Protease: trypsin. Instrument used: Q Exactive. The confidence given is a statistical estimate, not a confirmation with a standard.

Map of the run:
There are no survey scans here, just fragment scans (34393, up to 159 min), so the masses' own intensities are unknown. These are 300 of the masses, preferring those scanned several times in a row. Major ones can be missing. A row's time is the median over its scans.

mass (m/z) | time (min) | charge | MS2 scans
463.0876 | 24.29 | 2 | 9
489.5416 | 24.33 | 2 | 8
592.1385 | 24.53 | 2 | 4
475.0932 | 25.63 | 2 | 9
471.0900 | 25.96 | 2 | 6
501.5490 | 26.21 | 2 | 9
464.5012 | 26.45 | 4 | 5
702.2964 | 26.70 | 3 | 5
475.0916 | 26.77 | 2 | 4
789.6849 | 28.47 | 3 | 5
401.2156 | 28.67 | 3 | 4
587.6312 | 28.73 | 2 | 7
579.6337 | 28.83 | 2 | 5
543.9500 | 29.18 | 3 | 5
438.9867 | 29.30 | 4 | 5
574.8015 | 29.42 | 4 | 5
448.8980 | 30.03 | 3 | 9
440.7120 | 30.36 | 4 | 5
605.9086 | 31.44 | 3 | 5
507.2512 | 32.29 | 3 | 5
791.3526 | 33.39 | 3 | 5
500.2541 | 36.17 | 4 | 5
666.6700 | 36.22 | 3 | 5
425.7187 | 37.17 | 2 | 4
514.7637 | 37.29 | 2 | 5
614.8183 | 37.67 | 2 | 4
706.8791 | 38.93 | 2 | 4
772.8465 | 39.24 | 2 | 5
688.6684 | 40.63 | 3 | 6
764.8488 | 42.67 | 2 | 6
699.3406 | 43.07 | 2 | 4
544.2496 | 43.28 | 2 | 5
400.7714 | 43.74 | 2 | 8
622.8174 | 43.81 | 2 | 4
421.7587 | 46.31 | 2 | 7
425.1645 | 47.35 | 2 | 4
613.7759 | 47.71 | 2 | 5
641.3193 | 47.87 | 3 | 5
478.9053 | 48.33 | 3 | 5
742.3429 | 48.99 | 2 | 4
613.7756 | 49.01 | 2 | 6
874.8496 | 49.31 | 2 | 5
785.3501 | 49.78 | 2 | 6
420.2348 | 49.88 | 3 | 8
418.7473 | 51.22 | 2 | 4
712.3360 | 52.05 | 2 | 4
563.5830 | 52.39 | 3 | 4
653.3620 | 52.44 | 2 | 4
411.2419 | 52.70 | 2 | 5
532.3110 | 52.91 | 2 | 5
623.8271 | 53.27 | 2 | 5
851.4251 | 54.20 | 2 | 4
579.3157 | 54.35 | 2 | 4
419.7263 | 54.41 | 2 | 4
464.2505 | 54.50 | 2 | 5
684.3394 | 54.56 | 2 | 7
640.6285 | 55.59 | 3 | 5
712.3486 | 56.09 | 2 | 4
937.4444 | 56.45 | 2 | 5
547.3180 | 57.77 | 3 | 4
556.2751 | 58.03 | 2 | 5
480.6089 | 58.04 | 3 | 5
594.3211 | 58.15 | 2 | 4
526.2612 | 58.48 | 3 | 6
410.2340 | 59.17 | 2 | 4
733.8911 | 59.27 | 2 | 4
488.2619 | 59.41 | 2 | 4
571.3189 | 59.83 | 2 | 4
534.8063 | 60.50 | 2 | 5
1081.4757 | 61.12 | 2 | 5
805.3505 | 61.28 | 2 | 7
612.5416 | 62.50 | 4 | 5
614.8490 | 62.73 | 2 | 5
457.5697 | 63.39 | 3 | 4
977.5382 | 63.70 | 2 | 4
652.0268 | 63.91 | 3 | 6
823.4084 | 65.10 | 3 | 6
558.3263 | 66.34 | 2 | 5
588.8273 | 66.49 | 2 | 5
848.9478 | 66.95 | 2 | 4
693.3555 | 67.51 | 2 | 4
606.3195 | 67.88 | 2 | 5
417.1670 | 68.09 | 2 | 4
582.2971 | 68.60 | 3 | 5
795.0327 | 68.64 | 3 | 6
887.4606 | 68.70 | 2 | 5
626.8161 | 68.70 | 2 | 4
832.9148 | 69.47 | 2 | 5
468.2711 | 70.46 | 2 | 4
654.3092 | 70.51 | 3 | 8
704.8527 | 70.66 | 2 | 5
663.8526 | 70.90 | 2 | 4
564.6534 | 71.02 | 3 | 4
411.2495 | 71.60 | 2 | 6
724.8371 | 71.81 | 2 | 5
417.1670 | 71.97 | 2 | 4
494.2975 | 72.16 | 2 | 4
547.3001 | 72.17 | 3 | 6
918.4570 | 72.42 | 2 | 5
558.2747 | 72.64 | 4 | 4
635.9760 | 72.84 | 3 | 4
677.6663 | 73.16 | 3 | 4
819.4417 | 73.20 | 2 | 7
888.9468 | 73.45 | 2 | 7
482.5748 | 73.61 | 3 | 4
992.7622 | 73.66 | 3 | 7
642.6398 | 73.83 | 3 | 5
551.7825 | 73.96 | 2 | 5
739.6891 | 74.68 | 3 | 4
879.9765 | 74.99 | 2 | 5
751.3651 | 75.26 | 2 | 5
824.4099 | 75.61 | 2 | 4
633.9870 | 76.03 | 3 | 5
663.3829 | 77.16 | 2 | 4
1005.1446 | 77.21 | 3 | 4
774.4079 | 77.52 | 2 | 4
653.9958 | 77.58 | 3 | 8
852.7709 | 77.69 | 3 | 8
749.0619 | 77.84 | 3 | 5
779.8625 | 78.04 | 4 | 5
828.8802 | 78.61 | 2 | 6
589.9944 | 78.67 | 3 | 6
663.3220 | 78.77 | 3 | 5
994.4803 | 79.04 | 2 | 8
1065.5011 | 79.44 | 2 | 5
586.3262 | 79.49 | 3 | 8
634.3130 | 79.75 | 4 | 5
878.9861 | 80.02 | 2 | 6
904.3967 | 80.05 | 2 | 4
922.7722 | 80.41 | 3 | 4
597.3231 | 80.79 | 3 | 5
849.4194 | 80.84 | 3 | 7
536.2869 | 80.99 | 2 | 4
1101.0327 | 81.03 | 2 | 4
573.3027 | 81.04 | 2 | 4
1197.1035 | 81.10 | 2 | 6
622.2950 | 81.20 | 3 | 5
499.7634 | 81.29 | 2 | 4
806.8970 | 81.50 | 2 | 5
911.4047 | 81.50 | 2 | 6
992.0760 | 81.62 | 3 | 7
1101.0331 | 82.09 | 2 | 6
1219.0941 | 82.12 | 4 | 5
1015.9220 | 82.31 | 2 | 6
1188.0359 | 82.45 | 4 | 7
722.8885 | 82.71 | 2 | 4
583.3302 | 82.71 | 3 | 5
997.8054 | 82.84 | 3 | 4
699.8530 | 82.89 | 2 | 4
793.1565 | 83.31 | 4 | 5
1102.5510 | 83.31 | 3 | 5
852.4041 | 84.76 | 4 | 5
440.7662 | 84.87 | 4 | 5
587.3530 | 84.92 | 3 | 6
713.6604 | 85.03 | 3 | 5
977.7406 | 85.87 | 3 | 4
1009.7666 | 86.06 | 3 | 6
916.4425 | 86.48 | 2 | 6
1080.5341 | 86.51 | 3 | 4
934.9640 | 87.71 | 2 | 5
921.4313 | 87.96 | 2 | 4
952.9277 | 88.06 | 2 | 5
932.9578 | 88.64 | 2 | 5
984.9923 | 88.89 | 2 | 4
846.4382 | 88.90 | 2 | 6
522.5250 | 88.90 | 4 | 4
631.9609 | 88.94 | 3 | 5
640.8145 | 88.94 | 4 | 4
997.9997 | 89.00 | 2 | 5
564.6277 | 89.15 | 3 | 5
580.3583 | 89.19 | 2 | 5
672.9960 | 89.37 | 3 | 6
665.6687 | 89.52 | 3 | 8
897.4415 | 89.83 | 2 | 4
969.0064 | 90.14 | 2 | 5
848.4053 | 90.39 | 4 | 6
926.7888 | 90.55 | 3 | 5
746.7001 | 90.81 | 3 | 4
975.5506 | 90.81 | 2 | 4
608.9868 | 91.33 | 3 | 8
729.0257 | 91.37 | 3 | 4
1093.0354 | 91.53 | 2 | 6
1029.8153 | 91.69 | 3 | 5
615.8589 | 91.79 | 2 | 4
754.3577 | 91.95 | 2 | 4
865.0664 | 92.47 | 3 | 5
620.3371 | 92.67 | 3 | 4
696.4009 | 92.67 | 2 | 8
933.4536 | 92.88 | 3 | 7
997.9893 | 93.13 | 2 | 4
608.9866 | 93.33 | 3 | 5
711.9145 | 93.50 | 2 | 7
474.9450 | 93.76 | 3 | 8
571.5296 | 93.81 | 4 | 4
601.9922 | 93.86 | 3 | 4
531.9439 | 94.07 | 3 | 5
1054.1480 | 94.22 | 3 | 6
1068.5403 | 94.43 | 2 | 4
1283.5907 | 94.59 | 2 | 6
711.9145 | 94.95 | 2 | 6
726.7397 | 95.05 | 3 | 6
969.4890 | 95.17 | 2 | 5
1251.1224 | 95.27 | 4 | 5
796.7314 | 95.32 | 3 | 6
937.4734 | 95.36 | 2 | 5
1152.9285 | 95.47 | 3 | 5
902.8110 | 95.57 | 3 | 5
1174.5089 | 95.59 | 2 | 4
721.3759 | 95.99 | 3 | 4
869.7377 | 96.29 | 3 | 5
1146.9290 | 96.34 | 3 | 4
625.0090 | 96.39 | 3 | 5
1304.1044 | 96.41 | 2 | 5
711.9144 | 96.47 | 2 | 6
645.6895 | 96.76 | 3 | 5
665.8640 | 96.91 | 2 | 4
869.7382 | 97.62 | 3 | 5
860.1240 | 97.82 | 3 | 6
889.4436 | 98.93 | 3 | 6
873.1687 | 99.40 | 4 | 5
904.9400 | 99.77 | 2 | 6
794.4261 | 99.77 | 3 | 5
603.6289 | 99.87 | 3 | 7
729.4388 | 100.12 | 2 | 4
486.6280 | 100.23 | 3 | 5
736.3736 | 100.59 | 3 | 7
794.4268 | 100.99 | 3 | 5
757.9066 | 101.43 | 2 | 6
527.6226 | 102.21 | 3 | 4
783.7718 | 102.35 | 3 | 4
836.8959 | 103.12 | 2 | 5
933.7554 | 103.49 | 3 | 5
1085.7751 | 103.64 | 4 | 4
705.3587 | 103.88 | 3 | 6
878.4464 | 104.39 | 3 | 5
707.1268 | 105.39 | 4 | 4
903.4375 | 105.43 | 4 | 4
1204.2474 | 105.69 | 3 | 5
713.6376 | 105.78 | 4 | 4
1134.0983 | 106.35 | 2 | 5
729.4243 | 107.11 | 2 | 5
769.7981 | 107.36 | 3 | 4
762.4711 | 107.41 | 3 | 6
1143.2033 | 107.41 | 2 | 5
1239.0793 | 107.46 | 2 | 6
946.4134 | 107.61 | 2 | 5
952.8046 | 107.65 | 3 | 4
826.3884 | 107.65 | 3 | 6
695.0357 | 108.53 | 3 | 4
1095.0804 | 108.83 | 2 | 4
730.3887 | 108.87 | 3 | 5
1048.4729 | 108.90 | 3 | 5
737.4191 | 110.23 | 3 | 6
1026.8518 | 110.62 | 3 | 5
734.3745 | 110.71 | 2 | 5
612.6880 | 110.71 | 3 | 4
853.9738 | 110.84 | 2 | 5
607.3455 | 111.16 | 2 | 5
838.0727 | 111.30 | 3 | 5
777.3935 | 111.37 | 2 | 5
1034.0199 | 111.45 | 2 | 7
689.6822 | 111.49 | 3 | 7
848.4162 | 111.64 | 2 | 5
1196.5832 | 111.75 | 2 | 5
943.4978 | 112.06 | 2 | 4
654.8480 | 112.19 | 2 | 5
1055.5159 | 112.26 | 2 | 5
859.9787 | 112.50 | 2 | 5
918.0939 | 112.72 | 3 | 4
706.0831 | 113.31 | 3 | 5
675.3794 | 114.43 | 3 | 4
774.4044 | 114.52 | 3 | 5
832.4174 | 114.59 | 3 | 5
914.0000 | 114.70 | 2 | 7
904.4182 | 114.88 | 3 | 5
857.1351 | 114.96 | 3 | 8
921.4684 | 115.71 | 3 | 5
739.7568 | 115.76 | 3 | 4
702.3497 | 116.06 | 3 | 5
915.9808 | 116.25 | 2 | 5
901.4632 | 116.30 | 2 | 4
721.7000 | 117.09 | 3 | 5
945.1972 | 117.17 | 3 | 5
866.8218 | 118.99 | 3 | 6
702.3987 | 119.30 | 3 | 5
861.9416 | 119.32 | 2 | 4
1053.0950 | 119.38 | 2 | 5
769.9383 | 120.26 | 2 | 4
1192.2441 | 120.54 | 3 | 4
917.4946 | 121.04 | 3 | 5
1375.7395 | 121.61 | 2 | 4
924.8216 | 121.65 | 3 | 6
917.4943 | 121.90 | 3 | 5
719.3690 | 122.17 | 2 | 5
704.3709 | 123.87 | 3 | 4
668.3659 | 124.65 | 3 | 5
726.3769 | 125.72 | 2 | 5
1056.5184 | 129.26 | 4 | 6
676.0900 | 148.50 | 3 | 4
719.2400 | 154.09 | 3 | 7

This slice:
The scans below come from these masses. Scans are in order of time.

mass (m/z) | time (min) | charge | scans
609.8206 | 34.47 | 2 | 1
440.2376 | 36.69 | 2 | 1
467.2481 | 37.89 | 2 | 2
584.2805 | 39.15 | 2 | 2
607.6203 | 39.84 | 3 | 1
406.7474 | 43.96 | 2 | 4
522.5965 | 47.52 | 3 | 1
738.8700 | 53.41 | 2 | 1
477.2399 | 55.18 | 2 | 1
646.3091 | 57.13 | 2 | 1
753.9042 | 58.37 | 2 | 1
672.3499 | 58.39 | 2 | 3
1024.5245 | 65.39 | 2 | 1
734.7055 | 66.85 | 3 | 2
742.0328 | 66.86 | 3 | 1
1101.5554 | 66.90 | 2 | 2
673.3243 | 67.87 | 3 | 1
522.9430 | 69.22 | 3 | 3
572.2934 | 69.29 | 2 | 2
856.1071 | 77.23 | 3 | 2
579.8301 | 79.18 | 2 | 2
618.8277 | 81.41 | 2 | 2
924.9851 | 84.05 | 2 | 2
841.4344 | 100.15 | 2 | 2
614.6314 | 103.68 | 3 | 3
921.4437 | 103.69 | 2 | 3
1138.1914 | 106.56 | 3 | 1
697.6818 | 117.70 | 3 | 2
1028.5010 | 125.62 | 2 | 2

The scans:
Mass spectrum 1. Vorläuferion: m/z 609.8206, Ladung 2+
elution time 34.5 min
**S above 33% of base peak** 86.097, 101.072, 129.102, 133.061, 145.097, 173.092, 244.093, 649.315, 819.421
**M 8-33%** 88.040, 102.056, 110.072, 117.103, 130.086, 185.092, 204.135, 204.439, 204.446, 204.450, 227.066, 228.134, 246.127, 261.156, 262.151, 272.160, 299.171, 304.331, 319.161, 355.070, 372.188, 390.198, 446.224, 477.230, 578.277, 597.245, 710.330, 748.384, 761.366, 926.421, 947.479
Hits:
#1 TAVQAVATSADGK, very strong
Peak identities:
- immonium D, 88.040
- immonium Q, 101.072
- y1-H2O, 129.102
- y1-NH3, 130.086
- a2, 145.097
- b2, 173.092
- y2, 204.135
- internal ADG, 244.093
- b3, 272.160
- internal AVQ, 299.171
- y3, 319.161
- y4-H2O, 372.188
- y4, 390.198
- y5, 477.230
- y6, 578.277
- y7, 649.315
- y8, 748.384
- y9, 819.421
- y10, 947.479

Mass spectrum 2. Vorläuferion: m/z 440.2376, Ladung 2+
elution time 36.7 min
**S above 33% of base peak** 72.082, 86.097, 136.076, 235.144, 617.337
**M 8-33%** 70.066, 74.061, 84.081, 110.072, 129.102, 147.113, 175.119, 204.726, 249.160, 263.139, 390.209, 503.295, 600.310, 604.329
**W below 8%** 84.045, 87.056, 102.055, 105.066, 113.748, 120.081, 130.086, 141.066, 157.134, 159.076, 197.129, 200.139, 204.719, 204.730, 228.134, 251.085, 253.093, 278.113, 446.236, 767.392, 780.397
Hits:
#1 VYNLGTGR, strong
Peak identities:
- immonium V, 72.082
- immonium T, 74.061
- immonium L/I, 86.097
- immonium N, 87.056
- immonium Y, 136.076
- internal GT-H2O, 141.066
- internal GT, 159.076
- y1, 175.119
- internal NL-CO, 200.139
- internal NL, 228.134
- a2, 235.144
- b2, 263.139
- internal YN, 278.113
- y4, 390.209
- y5, 503.295
- y6-NH3, 600.310
- y6, 617.337
- y7, 780.397

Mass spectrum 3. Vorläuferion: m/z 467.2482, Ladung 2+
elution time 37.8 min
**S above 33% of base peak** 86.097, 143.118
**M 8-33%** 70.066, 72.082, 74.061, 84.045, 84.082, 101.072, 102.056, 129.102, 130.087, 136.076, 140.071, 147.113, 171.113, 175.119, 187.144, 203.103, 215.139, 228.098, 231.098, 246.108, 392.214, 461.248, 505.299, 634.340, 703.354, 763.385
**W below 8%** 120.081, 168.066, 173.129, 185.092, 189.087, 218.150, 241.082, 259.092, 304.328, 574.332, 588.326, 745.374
Hits:
#1 GLEEISSAK, very strong
Peak identities:
- immonium E-H2O, 84.045
- immonium K-NH3, 84.082
- immonium L/I, 86.097
- immonium E, 102.056
- y1-H2O, 129.102
- y1-NH3, 130.087
- a2, 143.118
- y1, 147.113
- b2, 171.113
- y2, 218.150
- internal SSA-H2O, 228.098
- internal EE-CO, 231.098
- internal EE-H2O, 241.082
- internal SSA, 246.108
- internal EE, 259.092
- y4, 392.214
- y5, 505.299
- y6, 634.340
- y7-H2O, 745.374
- y7, 763.385

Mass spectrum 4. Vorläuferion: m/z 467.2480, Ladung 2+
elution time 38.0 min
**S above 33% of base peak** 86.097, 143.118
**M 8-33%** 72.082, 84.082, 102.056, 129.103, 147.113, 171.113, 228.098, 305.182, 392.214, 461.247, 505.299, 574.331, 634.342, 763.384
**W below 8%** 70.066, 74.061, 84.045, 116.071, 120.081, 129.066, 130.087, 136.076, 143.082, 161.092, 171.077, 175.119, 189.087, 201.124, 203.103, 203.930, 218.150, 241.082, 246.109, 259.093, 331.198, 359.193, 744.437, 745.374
The same precursor as scan 3 and at about the same time. Recurring here: scan 3's b2, y1, y2, y4, y5, y6 and y7.
Hits:
#1 GLEEISSAK, very strong
Peak identities:
- immonium E-H2O, 84.045
- immonium K-NH3, 84.082
- immonium L/I, 86.097
- immonium E, 102.056
- y1-H2O, 129.103
- y1-NH3, 130.087
- a2, 143.118
- y1, 147.113
- b2, 171.113
- y2-NH3, 201.124
- y2, 218.150
- internal SSA-H2O, 228.098
- internal EE-H2O, 241.082
- internal SSA, 246.109
- internal EE, 259.093
- y3, 305.182
- internal ISSA, 359.193
- y4, 392.214
- y5, 505.299
- y6, 634.342
- y7-H2O, 745.374
- y7, 763.384

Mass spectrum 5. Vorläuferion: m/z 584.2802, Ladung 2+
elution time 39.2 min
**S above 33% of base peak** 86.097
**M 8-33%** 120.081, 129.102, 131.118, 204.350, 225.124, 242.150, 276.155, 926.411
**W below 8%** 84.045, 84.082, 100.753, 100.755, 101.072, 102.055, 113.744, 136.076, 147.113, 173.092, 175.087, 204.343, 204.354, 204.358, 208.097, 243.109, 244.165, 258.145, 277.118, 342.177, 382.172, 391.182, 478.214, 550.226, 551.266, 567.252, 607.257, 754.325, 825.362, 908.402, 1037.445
Hits:
#1 IQTAFESDEK, very strong
Peak identities:
- immonium E-H2O, 84.045
- immonium K-NH3, 84.082
- immonium L/I, 86.097
- immonium Q, 101.072
- immonium E, 102.055
- immonium F, 120.081
- y1-H2O, 129.102
- y1, 147.113
- internal TA, 173.092
- b2-NH3, 225.124
- b2, 242.150
- y2-H2O, 258.145
- y2, 276.155
- internal FE, 277.118
- y3, 391.182
- y4, 478.214
- y5, 607.257
- y6, 754.325
- y7, 825.362
- y8-H2O, 908.402
- y8, 926.411
- y9-NH3, 1037.445

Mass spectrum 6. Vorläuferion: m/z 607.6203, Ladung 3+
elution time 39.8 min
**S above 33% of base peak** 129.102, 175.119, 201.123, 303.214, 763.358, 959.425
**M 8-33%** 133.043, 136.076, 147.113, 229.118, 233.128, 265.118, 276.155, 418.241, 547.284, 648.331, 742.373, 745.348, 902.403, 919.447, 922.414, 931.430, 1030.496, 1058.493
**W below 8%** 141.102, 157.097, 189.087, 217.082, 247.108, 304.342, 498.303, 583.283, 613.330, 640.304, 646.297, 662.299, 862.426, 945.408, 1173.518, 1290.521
Hits:
#1 DLIRDEC(cam)GVDTQ(deam)DKR, very strong
Peak identities:
- internal GV-CO, 129.102
- immonium C(cam), 133.043
- internal GV, 157.097
- y1, 175.119
- internal DT-CO, 189.087
- a2, 201.123
- internal DT, 217.082
- b2, 229.118
- y2, 303.214
- y3, 418.241
- b4, 498.303
- y4, 547.284
- b5, 613.330
- y5, 648.331
- b6, 742.373
- y6-H2O, 745.348
- y6, 763.358
- y7, 862.426
- b7, 902.403
- y8, 919.447
- a8, 931.430
- b8, 959.425
- a9, 1030.496
- b9, 1058.493
- b10, 1173.518

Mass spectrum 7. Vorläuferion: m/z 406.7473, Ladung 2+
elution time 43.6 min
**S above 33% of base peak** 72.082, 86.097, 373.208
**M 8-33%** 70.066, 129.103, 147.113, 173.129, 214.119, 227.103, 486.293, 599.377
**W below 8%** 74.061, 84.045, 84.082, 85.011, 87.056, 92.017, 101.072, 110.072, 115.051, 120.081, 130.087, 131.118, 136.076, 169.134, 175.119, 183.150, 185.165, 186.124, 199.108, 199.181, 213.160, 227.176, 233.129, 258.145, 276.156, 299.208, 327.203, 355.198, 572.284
Hits:
#1 GGVLLPEK, very strong
Peak identities:
- immonium P, 70.066
- immonium V, 72.082
- immonium E-H2O, 84.045
- immonium K-NH3, 84.082
- immonium L/I, 86.097
- a2, 87.056
- b2, 115.051
- y1-H2O, 129.103
- y1-NH3, 130.087
- y1, 147.113
- internal VL-CO, 185.165
- a3, 186.124
- internal PE-CO, 199.108
- internal LL-CO, 199.181
- internal VL, 213.160
- b3, 214.119
- internal PE, 227.103
- internal LL, 227.176
- y2-H2O, 258.145
- y2, 276.156
- a4, 299.208
- b4, 327.203
- y3-H2O, 355.198
- y3, 373.208
- y4, 486.293
- y5, 599.377

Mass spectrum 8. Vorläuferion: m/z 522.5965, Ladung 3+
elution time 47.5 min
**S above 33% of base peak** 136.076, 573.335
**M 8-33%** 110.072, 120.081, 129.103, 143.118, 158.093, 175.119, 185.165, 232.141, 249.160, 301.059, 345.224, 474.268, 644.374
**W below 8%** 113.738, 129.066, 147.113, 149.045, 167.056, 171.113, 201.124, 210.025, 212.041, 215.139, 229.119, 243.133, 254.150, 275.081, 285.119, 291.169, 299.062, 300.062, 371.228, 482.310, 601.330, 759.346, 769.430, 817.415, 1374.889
Hits:
#1 KIENC(cam)NYAVEIGR, very strong
Peak identities:
- immonium Y, 136.076
- internal AV-CO, 143.118
- y1-NH3, 158.093
- internal AV, 171.113
- y1, 175.119
- internal VE-CO, 201.124
- internal IE-CO, 215.139
- internal VE, 229.119
- y2, 232.141
- internal IE, 243.133
- internal NC(cam), 275.081
- y3, 345.224
- b3, 371.228
- y4, 474.268
- y5, 573.335
- y6, 644.374
- b6, 759.346

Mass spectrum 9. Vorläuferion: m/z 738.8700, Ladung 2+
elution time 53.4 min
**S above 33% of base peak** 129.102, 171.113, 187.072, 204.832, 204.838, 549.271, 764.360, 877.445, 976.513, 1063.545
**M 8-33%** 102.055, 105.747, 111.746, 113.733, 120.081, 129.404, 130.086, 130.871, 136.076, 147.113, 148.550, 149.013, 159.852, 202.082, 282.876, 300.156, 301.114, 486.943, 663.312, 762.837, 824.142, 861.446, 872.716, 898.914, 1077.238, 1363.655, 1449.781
Hits:
#1 IGENSVITNC(cam)ELK, very strong
Peak identities:
- immonium E, 102.055
- y1-H2O, 129.102
- y1-NH3, 130.086
- y1, 147.113
- b2, 171.113
- internal GE, 187.072
- internal NS, 202.082
- b3, 300.156
- internal GEN, 301.114
- y4, 549.271
- y5, 663.312
- y6, 764.360
- y7, 877.445
- y8, 976.513
- y9, 1063.545
- y12, 1363.655

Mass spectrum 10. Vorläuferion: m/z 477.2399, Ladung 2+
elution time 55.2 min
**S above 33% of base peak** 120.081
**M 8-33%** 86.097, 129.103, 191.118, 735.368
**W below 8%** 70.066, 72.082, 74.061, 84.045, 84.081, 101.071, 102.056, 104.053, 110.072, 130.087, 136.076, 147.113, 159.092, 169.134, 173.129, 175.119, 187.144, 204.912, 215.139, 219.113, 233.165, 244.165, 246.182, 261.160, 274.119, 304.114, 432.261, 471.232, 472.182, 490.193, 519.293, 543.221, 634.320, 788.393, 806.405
Hits:
#1 FATDSWVK, very strong
Peak identities:
- immonium V, 72.082
- immonium T, 74.061
- immonium K-NH3, 84.081
- immonium F, 120.081
- y1-H2O, 129.103
- y1-NH3, 130.087
- y1, 147.113
- immonium W, 159.092
- a2, 191.118
- b2, 219.113
- y2, 246.182
- internal SW, 274.119
- internal TDS, 304.114
- y3, 432.261
- internal TDSW, 490.193
- y4, 519.293
- y5, 634.320
- y6, 735.368
- y7-H2O, 788.393
- y7, 806.405

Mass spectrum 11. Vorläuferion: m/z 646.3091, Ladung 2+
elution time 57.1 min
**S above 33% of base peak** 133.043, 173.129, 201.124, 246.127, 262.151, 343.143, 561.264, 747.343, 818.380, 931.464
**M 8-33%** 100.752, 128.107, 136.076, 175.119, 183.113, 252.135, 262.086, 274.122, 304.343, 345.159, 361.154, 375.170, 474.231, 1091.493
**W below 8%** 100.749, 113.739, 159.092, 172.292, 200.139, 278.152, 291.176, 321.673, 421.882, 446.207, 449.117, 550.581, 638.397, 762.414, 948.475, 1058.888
Hits:
#1 VTC(cam)LAWSPDSR, very strong
Peak identities:
- immonium C(cam), 133.043
- immonium W, 159.092
- a2, 173.129
- y1, 175.119
- b2-H2O, 183.113
- b2, 201.124
- internal C(cam)L-CO, 246.127
- internal TC(cam), 262.086
- y2, 262.151
- internal C(cam)L, 274.122
- b3-H2O, 343.143
- internal C(cam)LA, 345.159
- b3, 361.154
- internal TC(cam)L, 375.170
- internal TC(cam)LA, 446.207
- y5, 561.264
- y6, 747.343
- b7, 818.380
- y8, 931.464
- y9, 1091.493

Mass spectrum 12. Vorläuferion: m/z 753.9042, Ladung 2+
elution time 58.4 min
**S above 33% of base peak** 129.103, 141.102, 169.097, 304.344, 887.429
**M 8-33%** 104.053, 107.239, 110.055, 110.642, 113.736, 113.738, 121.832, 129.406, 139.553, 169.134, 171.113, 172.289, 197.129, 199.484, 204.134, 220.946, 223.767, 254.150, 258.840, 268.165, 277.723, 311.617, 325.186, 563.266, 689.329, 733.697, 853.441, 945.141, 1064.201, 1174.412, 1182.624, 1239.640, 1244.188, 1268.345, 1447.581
Hits:
#1 APVGPVVPTPEQMGK, strong
Peak identities:
- immonium M, 104.053
- y1-H2O, 129.103
- a2, 141.102
- b2, 169.097
- y2, 204.134
- internal PVG, 254.150
- b3, 268.165
- b4, 325.186
- y6, 689.329
- y8, 887.429
- y11, 1182.624
- y12, 1239.640

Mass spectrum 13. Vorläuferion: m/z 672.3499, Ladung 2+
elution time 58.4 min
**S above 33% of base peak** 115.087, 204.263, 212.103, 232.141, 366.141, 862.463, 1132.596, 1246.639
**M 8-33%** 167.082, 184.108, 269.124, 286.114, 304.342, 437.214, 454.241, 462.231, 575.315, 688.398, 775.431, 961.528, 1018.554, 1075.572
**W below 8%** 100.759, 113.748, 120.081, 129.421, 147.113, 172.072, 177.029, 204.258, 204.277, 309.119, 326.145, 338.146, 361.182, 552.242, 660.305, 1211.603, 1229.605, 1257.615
Hits:
#1 PNGGGVSSILTEGR, very strong
Peak identities:
- internal NG, 172.072
- a2, 184.108
- b2, 212.103
- y2, 232.141
- b3, 269.124
- internal NGGG, 286.114
- b4-NH3, 309.119
- b4, 326.145
- y3, 361.182
- b5-NH3, 366.141
- y4, 462.231
- b7-NH3, 552.242
- y5, 575.315
- y6, 688.398
- y7, 775.431
- y8, 862.463
- y9, 961.528
- y10, 1018.554
- y11, 1075.572
- y12, 1132.596
- y13-NH3, 1229.605
- y13, 1246.639

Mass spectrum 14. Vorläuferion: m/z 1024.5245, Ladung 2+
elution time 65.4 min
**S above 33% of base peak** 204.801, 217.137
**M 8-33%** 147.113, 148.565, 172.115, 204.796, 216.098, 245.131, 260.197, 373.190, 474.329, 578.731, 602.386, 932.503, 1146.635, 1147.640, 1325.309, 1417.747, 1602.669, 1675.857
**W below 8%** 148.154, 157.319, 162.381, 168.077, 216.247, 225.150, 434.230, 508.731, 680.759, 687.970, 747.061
Hits:
#1 MIQSGNGDVTITNDGATILK, strong
Peak identities:
- y1, 147.113
- internal QS, 216.098
- a2, 217.137
- b2, 245.131
- y2, 260.197
- b3, 373.190
- y4, 474.329
- y6, 602.386
- y9, 932.503
- y11, 1146.635
- y11 isotope, 1147.640
- y14, 1417.747
- y17, 1675.857

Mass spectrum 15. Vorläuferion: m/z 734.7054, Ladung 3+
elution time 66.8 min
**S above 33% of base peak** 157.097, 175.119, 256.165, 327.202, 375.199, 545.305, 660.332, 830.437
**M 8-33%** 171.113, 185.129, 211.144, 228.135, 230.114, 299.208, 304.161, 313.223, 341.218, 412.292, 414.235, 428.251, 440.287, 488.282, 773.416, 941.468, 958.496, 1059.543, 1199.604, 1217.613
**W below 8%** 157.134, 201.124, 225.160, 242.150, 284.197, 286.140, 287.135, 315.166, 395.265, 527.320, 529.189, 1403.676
Hits:
#1 GVVSLAGTNGEGTTQGLDGLAER, very strong
Peak identities:
- b2, 157.097
- internal LA-CO, 157.134
- internal GL, 171.113
- y1, 175.119
- internal LA, 185.129
- internal SL, 201.124
- internal TQ, 230.114
- internal LAG, 242.150
- b3, 256.165
- internal GLD, 286.140
- y2-NH3, 287.135
- y2, 304.161
- y3, 375.199
- y4, 488.282
- b6, 527.320
- y5, 545.305
- y6, 660.332
- y7, 773.416
- y8, 830.437
- y9-NH3, 941.468
- y9, 958.496
- y10, 1059.543
- y12-H2O, 1199.604
- y12, 1217.613
- y14, 1403.676

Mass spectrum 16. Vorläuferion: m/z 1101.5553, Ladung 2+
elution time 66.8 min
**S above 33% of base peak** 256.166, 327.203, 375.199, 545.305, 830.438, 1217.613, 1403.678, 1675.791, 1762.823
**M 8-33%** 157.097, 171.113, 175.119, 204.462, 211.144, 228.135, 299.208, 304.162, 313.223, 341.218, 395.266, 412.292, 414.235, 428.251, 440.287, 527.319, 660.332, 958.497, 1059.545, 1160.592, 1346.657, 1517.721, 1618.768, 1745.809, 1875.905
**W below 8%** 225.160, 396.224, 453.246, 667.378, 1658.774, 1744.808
Same neutral mass as scan 15, in a different charge state and at about the same time. Shared peaks include scan 15's y3, y5, y6, y8, y9, y10, y12 and y14.
Hits:
#1 GVVSLAGTNGEGTTQGLDGLAER, weak
#2 GVVSALGTNGEGTTQGLDGLAER, weak
The peaks leave doubt about the order of one residue pair.
Peak identities (top candidate):
- b2, 157.097
- internal GL, 171.113
- y1, 175.119
- b3, 256.166
- y2, 304.162
- y3, 375.199
- b6, 527.319
- y5, 545.305
- y6, 660.332
- b8-H2O, 667.378
- y8, 830.438
- y9, 958.497
- y10, 1059.545
- y11, 1160.592
- y12, 1217.613
- y13, 1346.657
- y14, 1403.678
- y15, 1517.721
- y16, 1618.768
- y17-NH3, 1658.774
- y17, 1675.791

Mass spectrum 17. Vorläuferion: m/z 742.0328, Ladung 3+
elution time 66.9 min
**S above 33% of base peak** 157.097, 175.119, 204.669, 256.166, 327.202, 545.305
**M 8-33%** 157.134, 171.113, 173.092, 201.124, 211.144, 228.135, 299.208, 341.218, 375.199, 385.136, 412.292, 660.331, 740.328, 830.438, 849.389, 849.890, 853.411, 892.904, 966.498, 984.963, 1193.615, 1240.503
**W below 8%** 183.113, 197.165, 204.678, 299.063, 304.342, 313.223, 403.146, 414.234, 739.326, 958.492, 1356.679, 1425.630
Hits:
#1 GVVSLAGTNGEGTTQGLDGLAER with a sodium ion in place of a proton (+21.982 Da); the site is not settled, weak
Peak identities:
- b2, 157.097
- internal GL, 171.113
- y1, 175.119
- internal SL-H2O, 183.113
- internal SL, 201.124
- b3, 256.166
- y3, 375.199
- y5, 545.305
- y6, 660.331
- y8, 830.438
- y17²⁺, 849.389
- y17²⁺ isotope, 849.890
- y9, 958.492
- y20²⁺, 984.963

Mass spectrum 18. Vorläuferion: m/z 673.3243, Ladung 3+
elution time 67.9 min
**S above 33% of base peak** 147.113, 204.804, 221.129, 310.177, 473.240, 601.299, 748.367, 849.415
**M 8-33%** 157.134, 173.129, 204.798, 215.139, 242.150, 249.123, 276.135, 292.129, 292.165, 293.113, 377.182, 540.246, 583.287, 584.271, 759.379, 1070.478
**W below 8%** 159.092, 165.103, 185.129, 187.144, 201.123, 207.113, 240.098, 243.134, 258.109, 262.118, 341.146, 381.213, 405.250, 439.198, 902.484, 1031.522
Hits:
#1 YKLQYSN(deam)DGVTFQYYK, moderate
#2 YKLQ(deam)YSNDGVTFQYYK, very weak
Peak identities (top candidate):
- y1, 147.113
- internal VT-CO, 173.129
- internal VT, 201.123
- internal TF-CO, 221.129
- internal LQ, 242.150
- internal TF, 249.123
- internal FQ, 276.135
- internal QY, 292.129
- b2, 292.165
- y2, 310.177
- internal TFQ, 377.182
- b3, 405.250
- internal FQY, 439.198
- y3, 473.240
- internal TFQY, 540.246
- y4-H2O, 583.287
- y4-NH3, 584.271
- y4, 601.299
- y5, 748.367
- y6, 849.415
- b9, 1070.478

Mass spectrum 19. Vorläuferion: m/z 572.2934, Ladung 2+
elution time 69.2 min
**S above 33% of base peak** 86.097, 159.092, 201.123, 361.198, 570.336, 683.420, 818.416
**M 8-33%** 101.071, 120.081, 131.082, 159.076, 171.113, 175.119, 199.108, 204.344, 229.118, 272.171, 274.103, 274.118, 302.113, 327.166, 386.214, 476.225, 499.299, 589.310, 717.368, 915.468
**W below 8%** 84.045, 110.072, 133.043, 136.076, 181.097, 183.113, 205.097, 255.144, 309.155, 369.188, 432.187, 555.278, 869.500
Hits:
#1 DIPTQLDWR, very strong
Peak identities:
- immonium Q-NH3, 84.045
- immonium L/I, 86.097
- immonium Q, 101.071
- immonium W, 159.092
- internal PT-CO, 171.113
- y1, 175.119
- internal PT-H2O, 181.097
- internal PT, 199.108
- a2, 201.123
- b2, 229.118
- internal DW-CO, 274.118
- internal DW, 302.113
- internal PTQ-H2O, 309.155
- internal PTQ, 327.166
- y2, 361.198
- y3, 476.225
- b5, 555.278
- y4, 589.310
- y5, 717.368
- y6, 818.416
- y7, 915.468

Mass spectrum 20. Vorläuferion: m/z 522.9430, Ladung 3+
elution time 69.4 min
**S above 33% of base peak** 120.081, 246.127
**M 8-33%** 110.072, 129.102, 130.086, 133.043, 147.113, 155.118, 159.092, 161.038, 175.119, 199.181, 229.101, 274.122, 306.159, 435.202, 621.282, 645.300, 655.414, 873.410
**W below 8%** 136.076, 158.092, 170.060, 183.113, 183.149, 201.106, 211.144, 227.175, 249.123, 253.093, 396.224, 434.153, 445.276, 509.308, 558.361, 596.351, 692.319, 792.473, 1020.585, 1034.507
Hits:
#1 C(cam)IC(cam)ILDHPIANIK, very strong
Peak identities:
- immonium H, 110.072
- y1-H2O, 129.102
- y1-NH3, 130.086
- a1, 133.043
- y1, 147.113
- internal PI-CO, 183.149
- internal IL-CO, 199.181
- internal PI, 211.144
- internal IL, 227.175
- a2, 246.127
- internal DH, 253.093
- b2, 274.122
- internal PIAN, 396.224
- b3, 434.153
- y4, 445.276
- internal PIANI, 509.308
- y5, 558.361
- y6, 655.414
- y7, 792.473
- y9, 1020.585

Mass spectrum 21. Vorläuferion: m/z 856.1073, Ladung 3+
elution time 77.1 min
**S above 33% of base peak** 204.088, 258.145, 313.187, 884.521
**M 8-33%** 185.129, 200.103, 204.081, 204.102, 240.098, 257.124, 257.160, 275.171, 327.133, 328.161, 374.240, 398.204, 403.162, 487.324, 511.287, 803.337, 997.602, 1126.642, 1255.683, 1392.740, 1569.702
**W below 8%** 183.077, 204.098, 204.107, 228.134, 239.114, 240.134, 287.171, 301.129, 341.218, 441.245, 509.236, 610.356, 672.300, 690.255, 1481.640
Hits:
#1 LAQQYYLMYHEEIPTAQLVQK, very strong
Peak identities:
- b2, 185.129
- internal AQ, 200.103
- internal VQ, 228.134
- internal QQ, 257.124
- y2-H2O, 257.160
- y2-NH3, 258.145
- y2, 275.171
- internal YH, 301.129
- b3, 313.187
- internal YY, 327.133
- internal AQQ, 328.161
- internal QLV, 341.218
- y3, 374.240
- internal PTAQ, 398.204
- b4, 441.245
- y4, 487.324
- internal HEEI, 509.236
- internal PTAQL, 511.287
- internal PTAQLV, 610.356
- y8, 884.521
- y9, 997.602
- y10, 1126.642
- y11, 1255.683
- y12, 1392.740
- b12, 1569.702

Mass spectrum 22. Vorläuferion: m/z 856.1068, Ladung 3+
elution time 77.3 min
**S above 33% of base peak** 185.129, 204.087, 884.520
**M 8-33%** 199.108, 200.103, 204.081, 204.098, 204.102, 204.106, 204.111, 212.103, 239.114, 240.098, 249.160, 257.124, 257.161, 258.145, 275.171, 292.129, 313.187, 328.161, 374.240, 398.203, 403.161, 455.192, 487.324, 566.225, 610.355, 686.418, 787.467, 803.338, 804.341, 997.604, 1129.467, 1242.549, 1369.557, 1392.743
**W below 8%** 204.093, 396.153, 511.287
Same precursor as scan 21 and at about the same time. The peaks in common include that scan's b2, b3, y2, y3, y4, y8, y9 and y12.
Hits:
#1 LAQQYYLMYHEEIPTAQLVQK, very strong
Peak identities:
- b2, 185.129
- y2-H2O, 257.161
- y2-NH3, 258.145
- y2, 275.171
- b3, 313.187
- internal AQQ, 328.161
- y3, 374.240
- internal HEE, 396.153
- internal PTAQ, 398.203
- internal QYY, 455.192
- y4, 487.324
- internal PTAQL, 511.287
- internal PTAQLV, 610.355
- y6, 686.418
- y7, 787.467
- y8, 884.520
- y9, 997.604
- y12, 1392.743

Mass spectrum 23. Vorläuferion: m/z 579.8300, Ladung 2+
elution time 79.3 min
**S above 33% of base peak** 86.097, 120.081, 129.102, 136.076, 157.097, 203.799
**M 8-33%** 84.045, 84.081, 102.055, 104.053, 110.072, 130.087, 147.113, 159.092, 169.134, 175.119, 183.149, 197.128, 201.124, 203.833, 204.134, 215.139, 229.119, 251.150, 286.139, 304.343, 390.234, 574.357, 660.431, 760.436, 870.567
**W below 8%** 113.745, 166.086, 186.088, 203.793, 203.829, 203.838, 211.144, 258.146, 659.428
Hits:
#1 GVEIWAISVGK, very strong
Peak identities:
- immonium E-H2O, 84.045
- immonium K-NH3, 84.081
- immonium L/I, 86.097
- immonium E, 102.055
- a2, 129.102
- y1-NH3, 130.087
- y1, 147.113
- b2, 157.097
- immonium W, 159.092
- internal IS, 201.124
- y2, 204.134
- internal VE, 229.119
- a3, 258.146
- b3, 286.139
- y4, 390.234
- y6, 574.357
- y7, 760.436

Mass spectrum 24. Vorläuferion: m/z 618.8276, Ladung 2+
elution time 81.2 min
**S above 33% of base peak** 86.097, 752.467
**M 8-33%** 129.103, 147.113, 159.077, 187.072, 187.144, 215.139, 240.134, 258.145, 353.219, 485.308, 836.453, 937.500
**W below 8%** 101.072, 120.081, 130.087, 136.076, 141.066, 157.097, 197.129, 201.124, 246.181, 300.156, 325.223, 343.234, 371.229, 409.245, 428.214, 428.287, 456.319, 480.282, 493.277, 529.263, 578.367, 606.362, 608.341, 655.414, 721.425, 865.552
Hits:
#1 DALTDLQAYVK, very strong
Peak identities:
- immonium L/I, 86.097
- immonium Q, 101.072
- y1-H2O, 129.103
- y1-NH3, 130.087
- immonium Y, 136.076
- y1, 147.113
- a2, 159.077
- b2, 187.072
- internal LT-CO, 187.144
- internal LT-H2O, 197.129
- internal LT, 215.139
- y2, 246.181
- b3, 300.156
- y3, 409.245
- internal DLQA, 428.214
- y4, 480.282
- y5, 608.341
- y6, 721.425
- y7, 836.453
- y8, 937.500

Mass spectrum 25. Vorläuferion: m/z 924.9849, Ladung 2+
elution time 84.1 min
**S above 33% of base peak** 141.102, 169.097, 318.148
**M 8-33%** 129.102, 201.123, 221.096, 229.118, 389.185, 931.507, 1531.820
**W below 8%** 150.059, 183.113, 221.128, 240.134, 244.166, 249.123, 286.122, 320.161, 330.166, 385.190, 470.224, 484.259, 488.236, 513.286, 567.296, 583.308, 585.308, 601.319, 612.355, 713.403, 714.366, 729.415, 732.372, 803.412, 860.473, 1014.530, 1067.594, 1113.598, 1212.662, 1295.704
Hits:
#1 VETGTLKPGMVVTFAPAM, very strong
Peak identities:
- internal AP-CO, 141.102
- y1, 150.059
- internal AP, 169.097
- a2, 201.123
- y2, 221.096
- internal TF-CO, 221.128
- b2, 229.118
- internal APA, 240.134
- internal TF, 249.123
- internal PGM, 286.122
- y3, 318.148
- internal TFA, 320.161
- b3, 330.166
- internal PGMV, 385.190
- y4, 389.185
- b5-H2O, 470.224
- internal PGMVV, 484.259
- b5, 488.236
- b6-H2O, 583.308
- internal PGMVVT, 585.308
- b6, 601.319
- b7, 729.415
- b10, 1014.530
- b11, 1113.598
- b12, 1212.662
- b13-H2O, 1295.704
- b15, 1531.820

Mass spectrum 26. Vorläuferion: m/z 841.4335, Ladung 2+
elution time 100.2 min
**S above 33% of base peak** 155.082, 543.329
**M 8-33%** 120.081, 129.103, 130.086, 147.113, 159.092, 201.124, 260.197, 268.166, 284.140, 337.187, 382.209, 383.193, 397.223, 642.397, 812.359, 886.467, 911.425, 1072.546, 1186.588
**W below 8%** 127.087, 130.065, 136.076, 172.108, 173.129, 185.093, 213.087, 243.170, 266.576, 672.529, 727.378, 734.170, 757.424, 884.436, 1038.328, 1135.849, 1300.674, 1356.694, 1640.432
Hits:
#1 IDPGLNWEDVPWLK, very strong
Peak identities:
- internal PG-CO, 127.087
- y1-H2O, 129.103
- y1-NH3, 130.086
- y1, 147.113
- internal PG, 155.082
- immonium W, 159.092
- internal DP-CO, 185.093
- a2, 201.124
- internal DP, 213.087
- y2-NH3, 243.170
- y2, 260.197
- internal PGL, 268.166
- internal PW, 284.140
- internal PGLN, 382.209
- b4, 383.193
- internal PWL, 397.223
- y4, 543.329
- y5, 642.397
- y12²⁺, 727.378
- y6, 757.424
- y7, 886.467
- y8, 1072.546
- y9, 1186.588
- y11, 1356.694

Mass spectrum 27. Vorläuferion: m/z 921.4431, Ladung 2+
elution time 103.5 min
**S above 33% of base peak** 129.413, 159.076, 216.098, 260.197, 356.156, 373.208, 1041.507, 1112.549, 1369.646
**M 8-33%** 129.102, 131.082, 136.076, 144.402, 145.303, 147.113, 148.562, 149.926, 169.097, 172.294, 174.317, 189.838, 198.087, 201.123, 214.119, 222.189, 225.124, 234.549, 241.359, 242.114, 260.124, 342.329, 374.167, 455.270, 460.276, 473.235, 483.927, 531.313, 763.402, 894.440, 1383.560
Hits:
#1 SATNVEQAFMTMAAEIK, very strong
Peak identities:
- y1-H2O, 129.102
- a2, 131.082
- y1, 147.113
- b2, 159.076
- internal TN-H2O, 198.087
- internal NV, 214.119
- internal TN, 216.098
- b3-H2O, 242.114
- b3, 260.124
- y2, 260.197
- b4-H2O, 356.156
- b4, 374.167
- y4, 460.276
- b5, 473.235
- y5, 531.313
- y7, 763.402
- y8, 894.440
- y9, 1041.507
- y10, 1112.549
- y12, 1369.646

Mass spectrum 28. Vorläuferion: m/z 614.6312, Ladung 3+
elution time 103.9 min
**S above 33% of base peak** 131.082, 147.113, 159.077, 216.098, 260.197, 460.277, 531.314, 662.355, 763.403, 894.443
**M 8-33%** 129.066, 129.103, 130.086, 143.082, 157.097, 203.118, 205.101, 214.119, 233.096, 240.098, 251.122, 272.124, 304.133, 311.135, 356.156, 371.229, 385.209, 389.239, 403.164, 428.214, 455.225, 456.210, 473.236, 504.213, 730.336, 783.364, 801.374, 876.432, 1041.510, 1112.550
Same neutral mass as scan 27, at another charge and at about the same time. Shared peaks include scan 27's y1, y2, y4, y5, y7, y8, y9 and y10.
Hits:
#1 SATNVEQAFMTMAAEIK, very strong
Peak identities:
- y1-H2O, 129.103
- y1-NH3, 130.086
- a2, 131.082
- internal AA, 143.082
- y1, 147.113
- b2, 159.077
- internal MT-CO, 205.101
- internal NV, 214.119
- internal TN, 216.098
- internal MT, 233.096
- y2, 260.197
- internal AAE, 272.124
- internal TMA, 304.133
- b4-H2O, 356.156
- y3-H2O, 371.229
- internal AAEI, 385.209
- y3, 389.239
- internal MAAE, 403.164
- internal VEQA, 428.214
- b5-H2O, 455.225
- b5-NH3, 456.210
- y4, 460.277
- b5, 473.236
- y5, 531.314
- y6, 662.355
- b7, 730.336
- y7, 763.403
- b8-H2O, 783.364
- b8, 801.374
- y8-H2O, 876.432
- y8, 894.443
- y9, 1041.510
- y10, 1112.550

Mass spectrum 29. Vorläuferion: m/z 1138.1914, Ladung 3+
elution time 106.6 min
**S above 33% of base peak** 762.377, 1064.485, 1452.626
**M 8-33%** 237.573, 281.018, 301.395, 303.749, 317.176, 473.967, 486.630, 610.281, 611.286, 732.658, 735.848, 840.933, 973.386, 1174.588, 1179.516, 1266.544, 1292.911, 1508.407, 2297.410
Hits:
#1 IDRFTEPPAFGPMC(cam)DLLWSDPLEDYGNEK, strong
Peak identities:
- y5, 610.281
- b6, 762.377
- y9, 1064.485
- b10, 1174.588
- y10, 1179.516
- y11, 1266.544
- y12, 1452.626

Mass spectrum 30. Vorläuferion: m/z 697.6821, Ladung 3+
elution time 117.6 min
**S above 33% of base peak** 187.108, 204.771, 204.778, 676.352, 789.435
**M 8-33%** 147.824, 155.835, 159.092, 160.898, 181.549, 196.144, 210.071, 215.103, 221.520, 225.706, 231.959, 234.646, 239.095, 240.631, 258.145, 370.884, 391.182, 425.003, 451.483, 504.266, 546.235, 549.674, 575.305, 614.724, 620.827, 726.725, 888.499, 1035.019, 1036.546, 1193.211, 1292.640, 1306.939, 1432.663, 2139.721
Hits:
#1 DVGDTPFWDAVVITALDEK, strong
Peak identities:
- immonium W, 159.092
- a2, 187.108
- b2, 215.103
- y2-H2O, 258.145
- y3, 391.182
- y4, 504.266
- internal PFWD, 546.235
- y5, 575.305
- y6, 676.352
- y7, 789.435
- y8, 888.499

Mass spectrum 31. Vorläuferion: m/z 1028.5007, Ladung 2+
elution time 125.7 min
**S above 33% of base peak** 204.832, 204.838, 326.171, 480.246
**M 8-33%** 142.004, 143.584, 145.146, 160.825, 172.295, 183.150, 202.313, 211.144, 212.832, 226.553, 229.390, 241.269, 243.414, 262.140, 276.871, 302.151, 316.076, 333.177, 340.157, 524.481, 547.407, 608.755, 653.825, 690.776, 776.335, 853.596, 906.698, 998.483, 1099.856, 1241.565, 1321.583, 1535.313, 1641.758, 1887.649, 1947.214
Hits:
#1 GFPLDATIDQLEEFFADK, strong
Peak identities:
- y2, 262.140
- b3, 302.151
- y3, 333.177
- y4, 480.246
- y8, 998.483
- y10, 1241.565
- y14, 1641.758

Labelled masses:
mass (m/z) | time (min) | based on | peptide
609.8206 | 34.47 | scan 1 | TAVQAVATSADGK
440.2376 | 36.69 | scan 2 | VYNLGTGR
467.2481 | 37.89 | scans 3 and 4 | GLEEISSAK
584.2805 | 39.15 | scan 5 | IQTAFESDEK
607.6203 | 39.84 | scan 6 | DLIRDEC(cam)GVDTQ(deam)DKR
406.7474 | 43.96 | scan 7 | GGVLLPEK
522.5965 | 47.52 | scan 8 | KIENC(cam)NYAVEIGR
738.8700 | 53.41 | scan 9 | IGENSVITNC(cam)ELK
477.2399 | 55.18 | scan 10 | FATDSWVK
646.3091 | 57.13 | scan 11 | VTC(cam)LAWSPDSR
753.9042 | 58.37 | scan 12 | APVGPVVPTPEQMGK
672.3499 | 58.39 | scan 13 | PNGGGVSSILTEGR
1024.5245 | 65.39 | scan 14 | MIQSGNGDVTITNDGATILK
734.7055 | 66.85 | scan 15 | GVVSLAGTNGEGTTQGLDGLAER
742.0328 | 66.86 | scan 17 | GVVSLAGTNGEGTTQGLDGLAER, carrying a sodium ion in place of a proton (+21.982 Da) at an undetermined site (only a guess)
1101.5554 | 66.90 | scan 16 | GVVSLAGTNGEGTTQGLDGLAER (uncertain)
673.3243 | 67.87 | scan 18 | YKLQYSN(deam)DGVTFQYYK (uncertain)
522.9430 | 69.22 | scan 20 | C(cam)IC(cam)ILDHPIANIK
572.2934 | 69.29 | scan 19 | DIPTQLDWR
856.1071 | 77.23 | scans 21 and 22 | LAQQYYLMYHEEIPTAQLVQK
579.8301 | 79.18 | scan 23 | GVEIWAISVGK
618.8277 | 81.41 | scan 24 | DALTDLQAYVK
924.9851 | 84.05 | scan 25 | VETGTLKPGMVVTFAPAM
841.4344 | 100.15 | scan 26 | IDPGLNWEDVPWLK
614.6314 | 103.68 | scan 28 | SATNVEQAFMTMAAEIK
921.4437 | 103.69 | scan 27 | SATNVEQAFMTMAAEIK
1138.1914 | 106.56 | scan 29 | IDRFTEPPAFGPMC(cam)DLLWSDPLEDYGNEK
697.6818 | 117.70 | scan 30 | DVGDTPFWDAVVITALDEK
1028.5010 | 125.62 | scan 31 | GFPLDATIDQLEEFFADK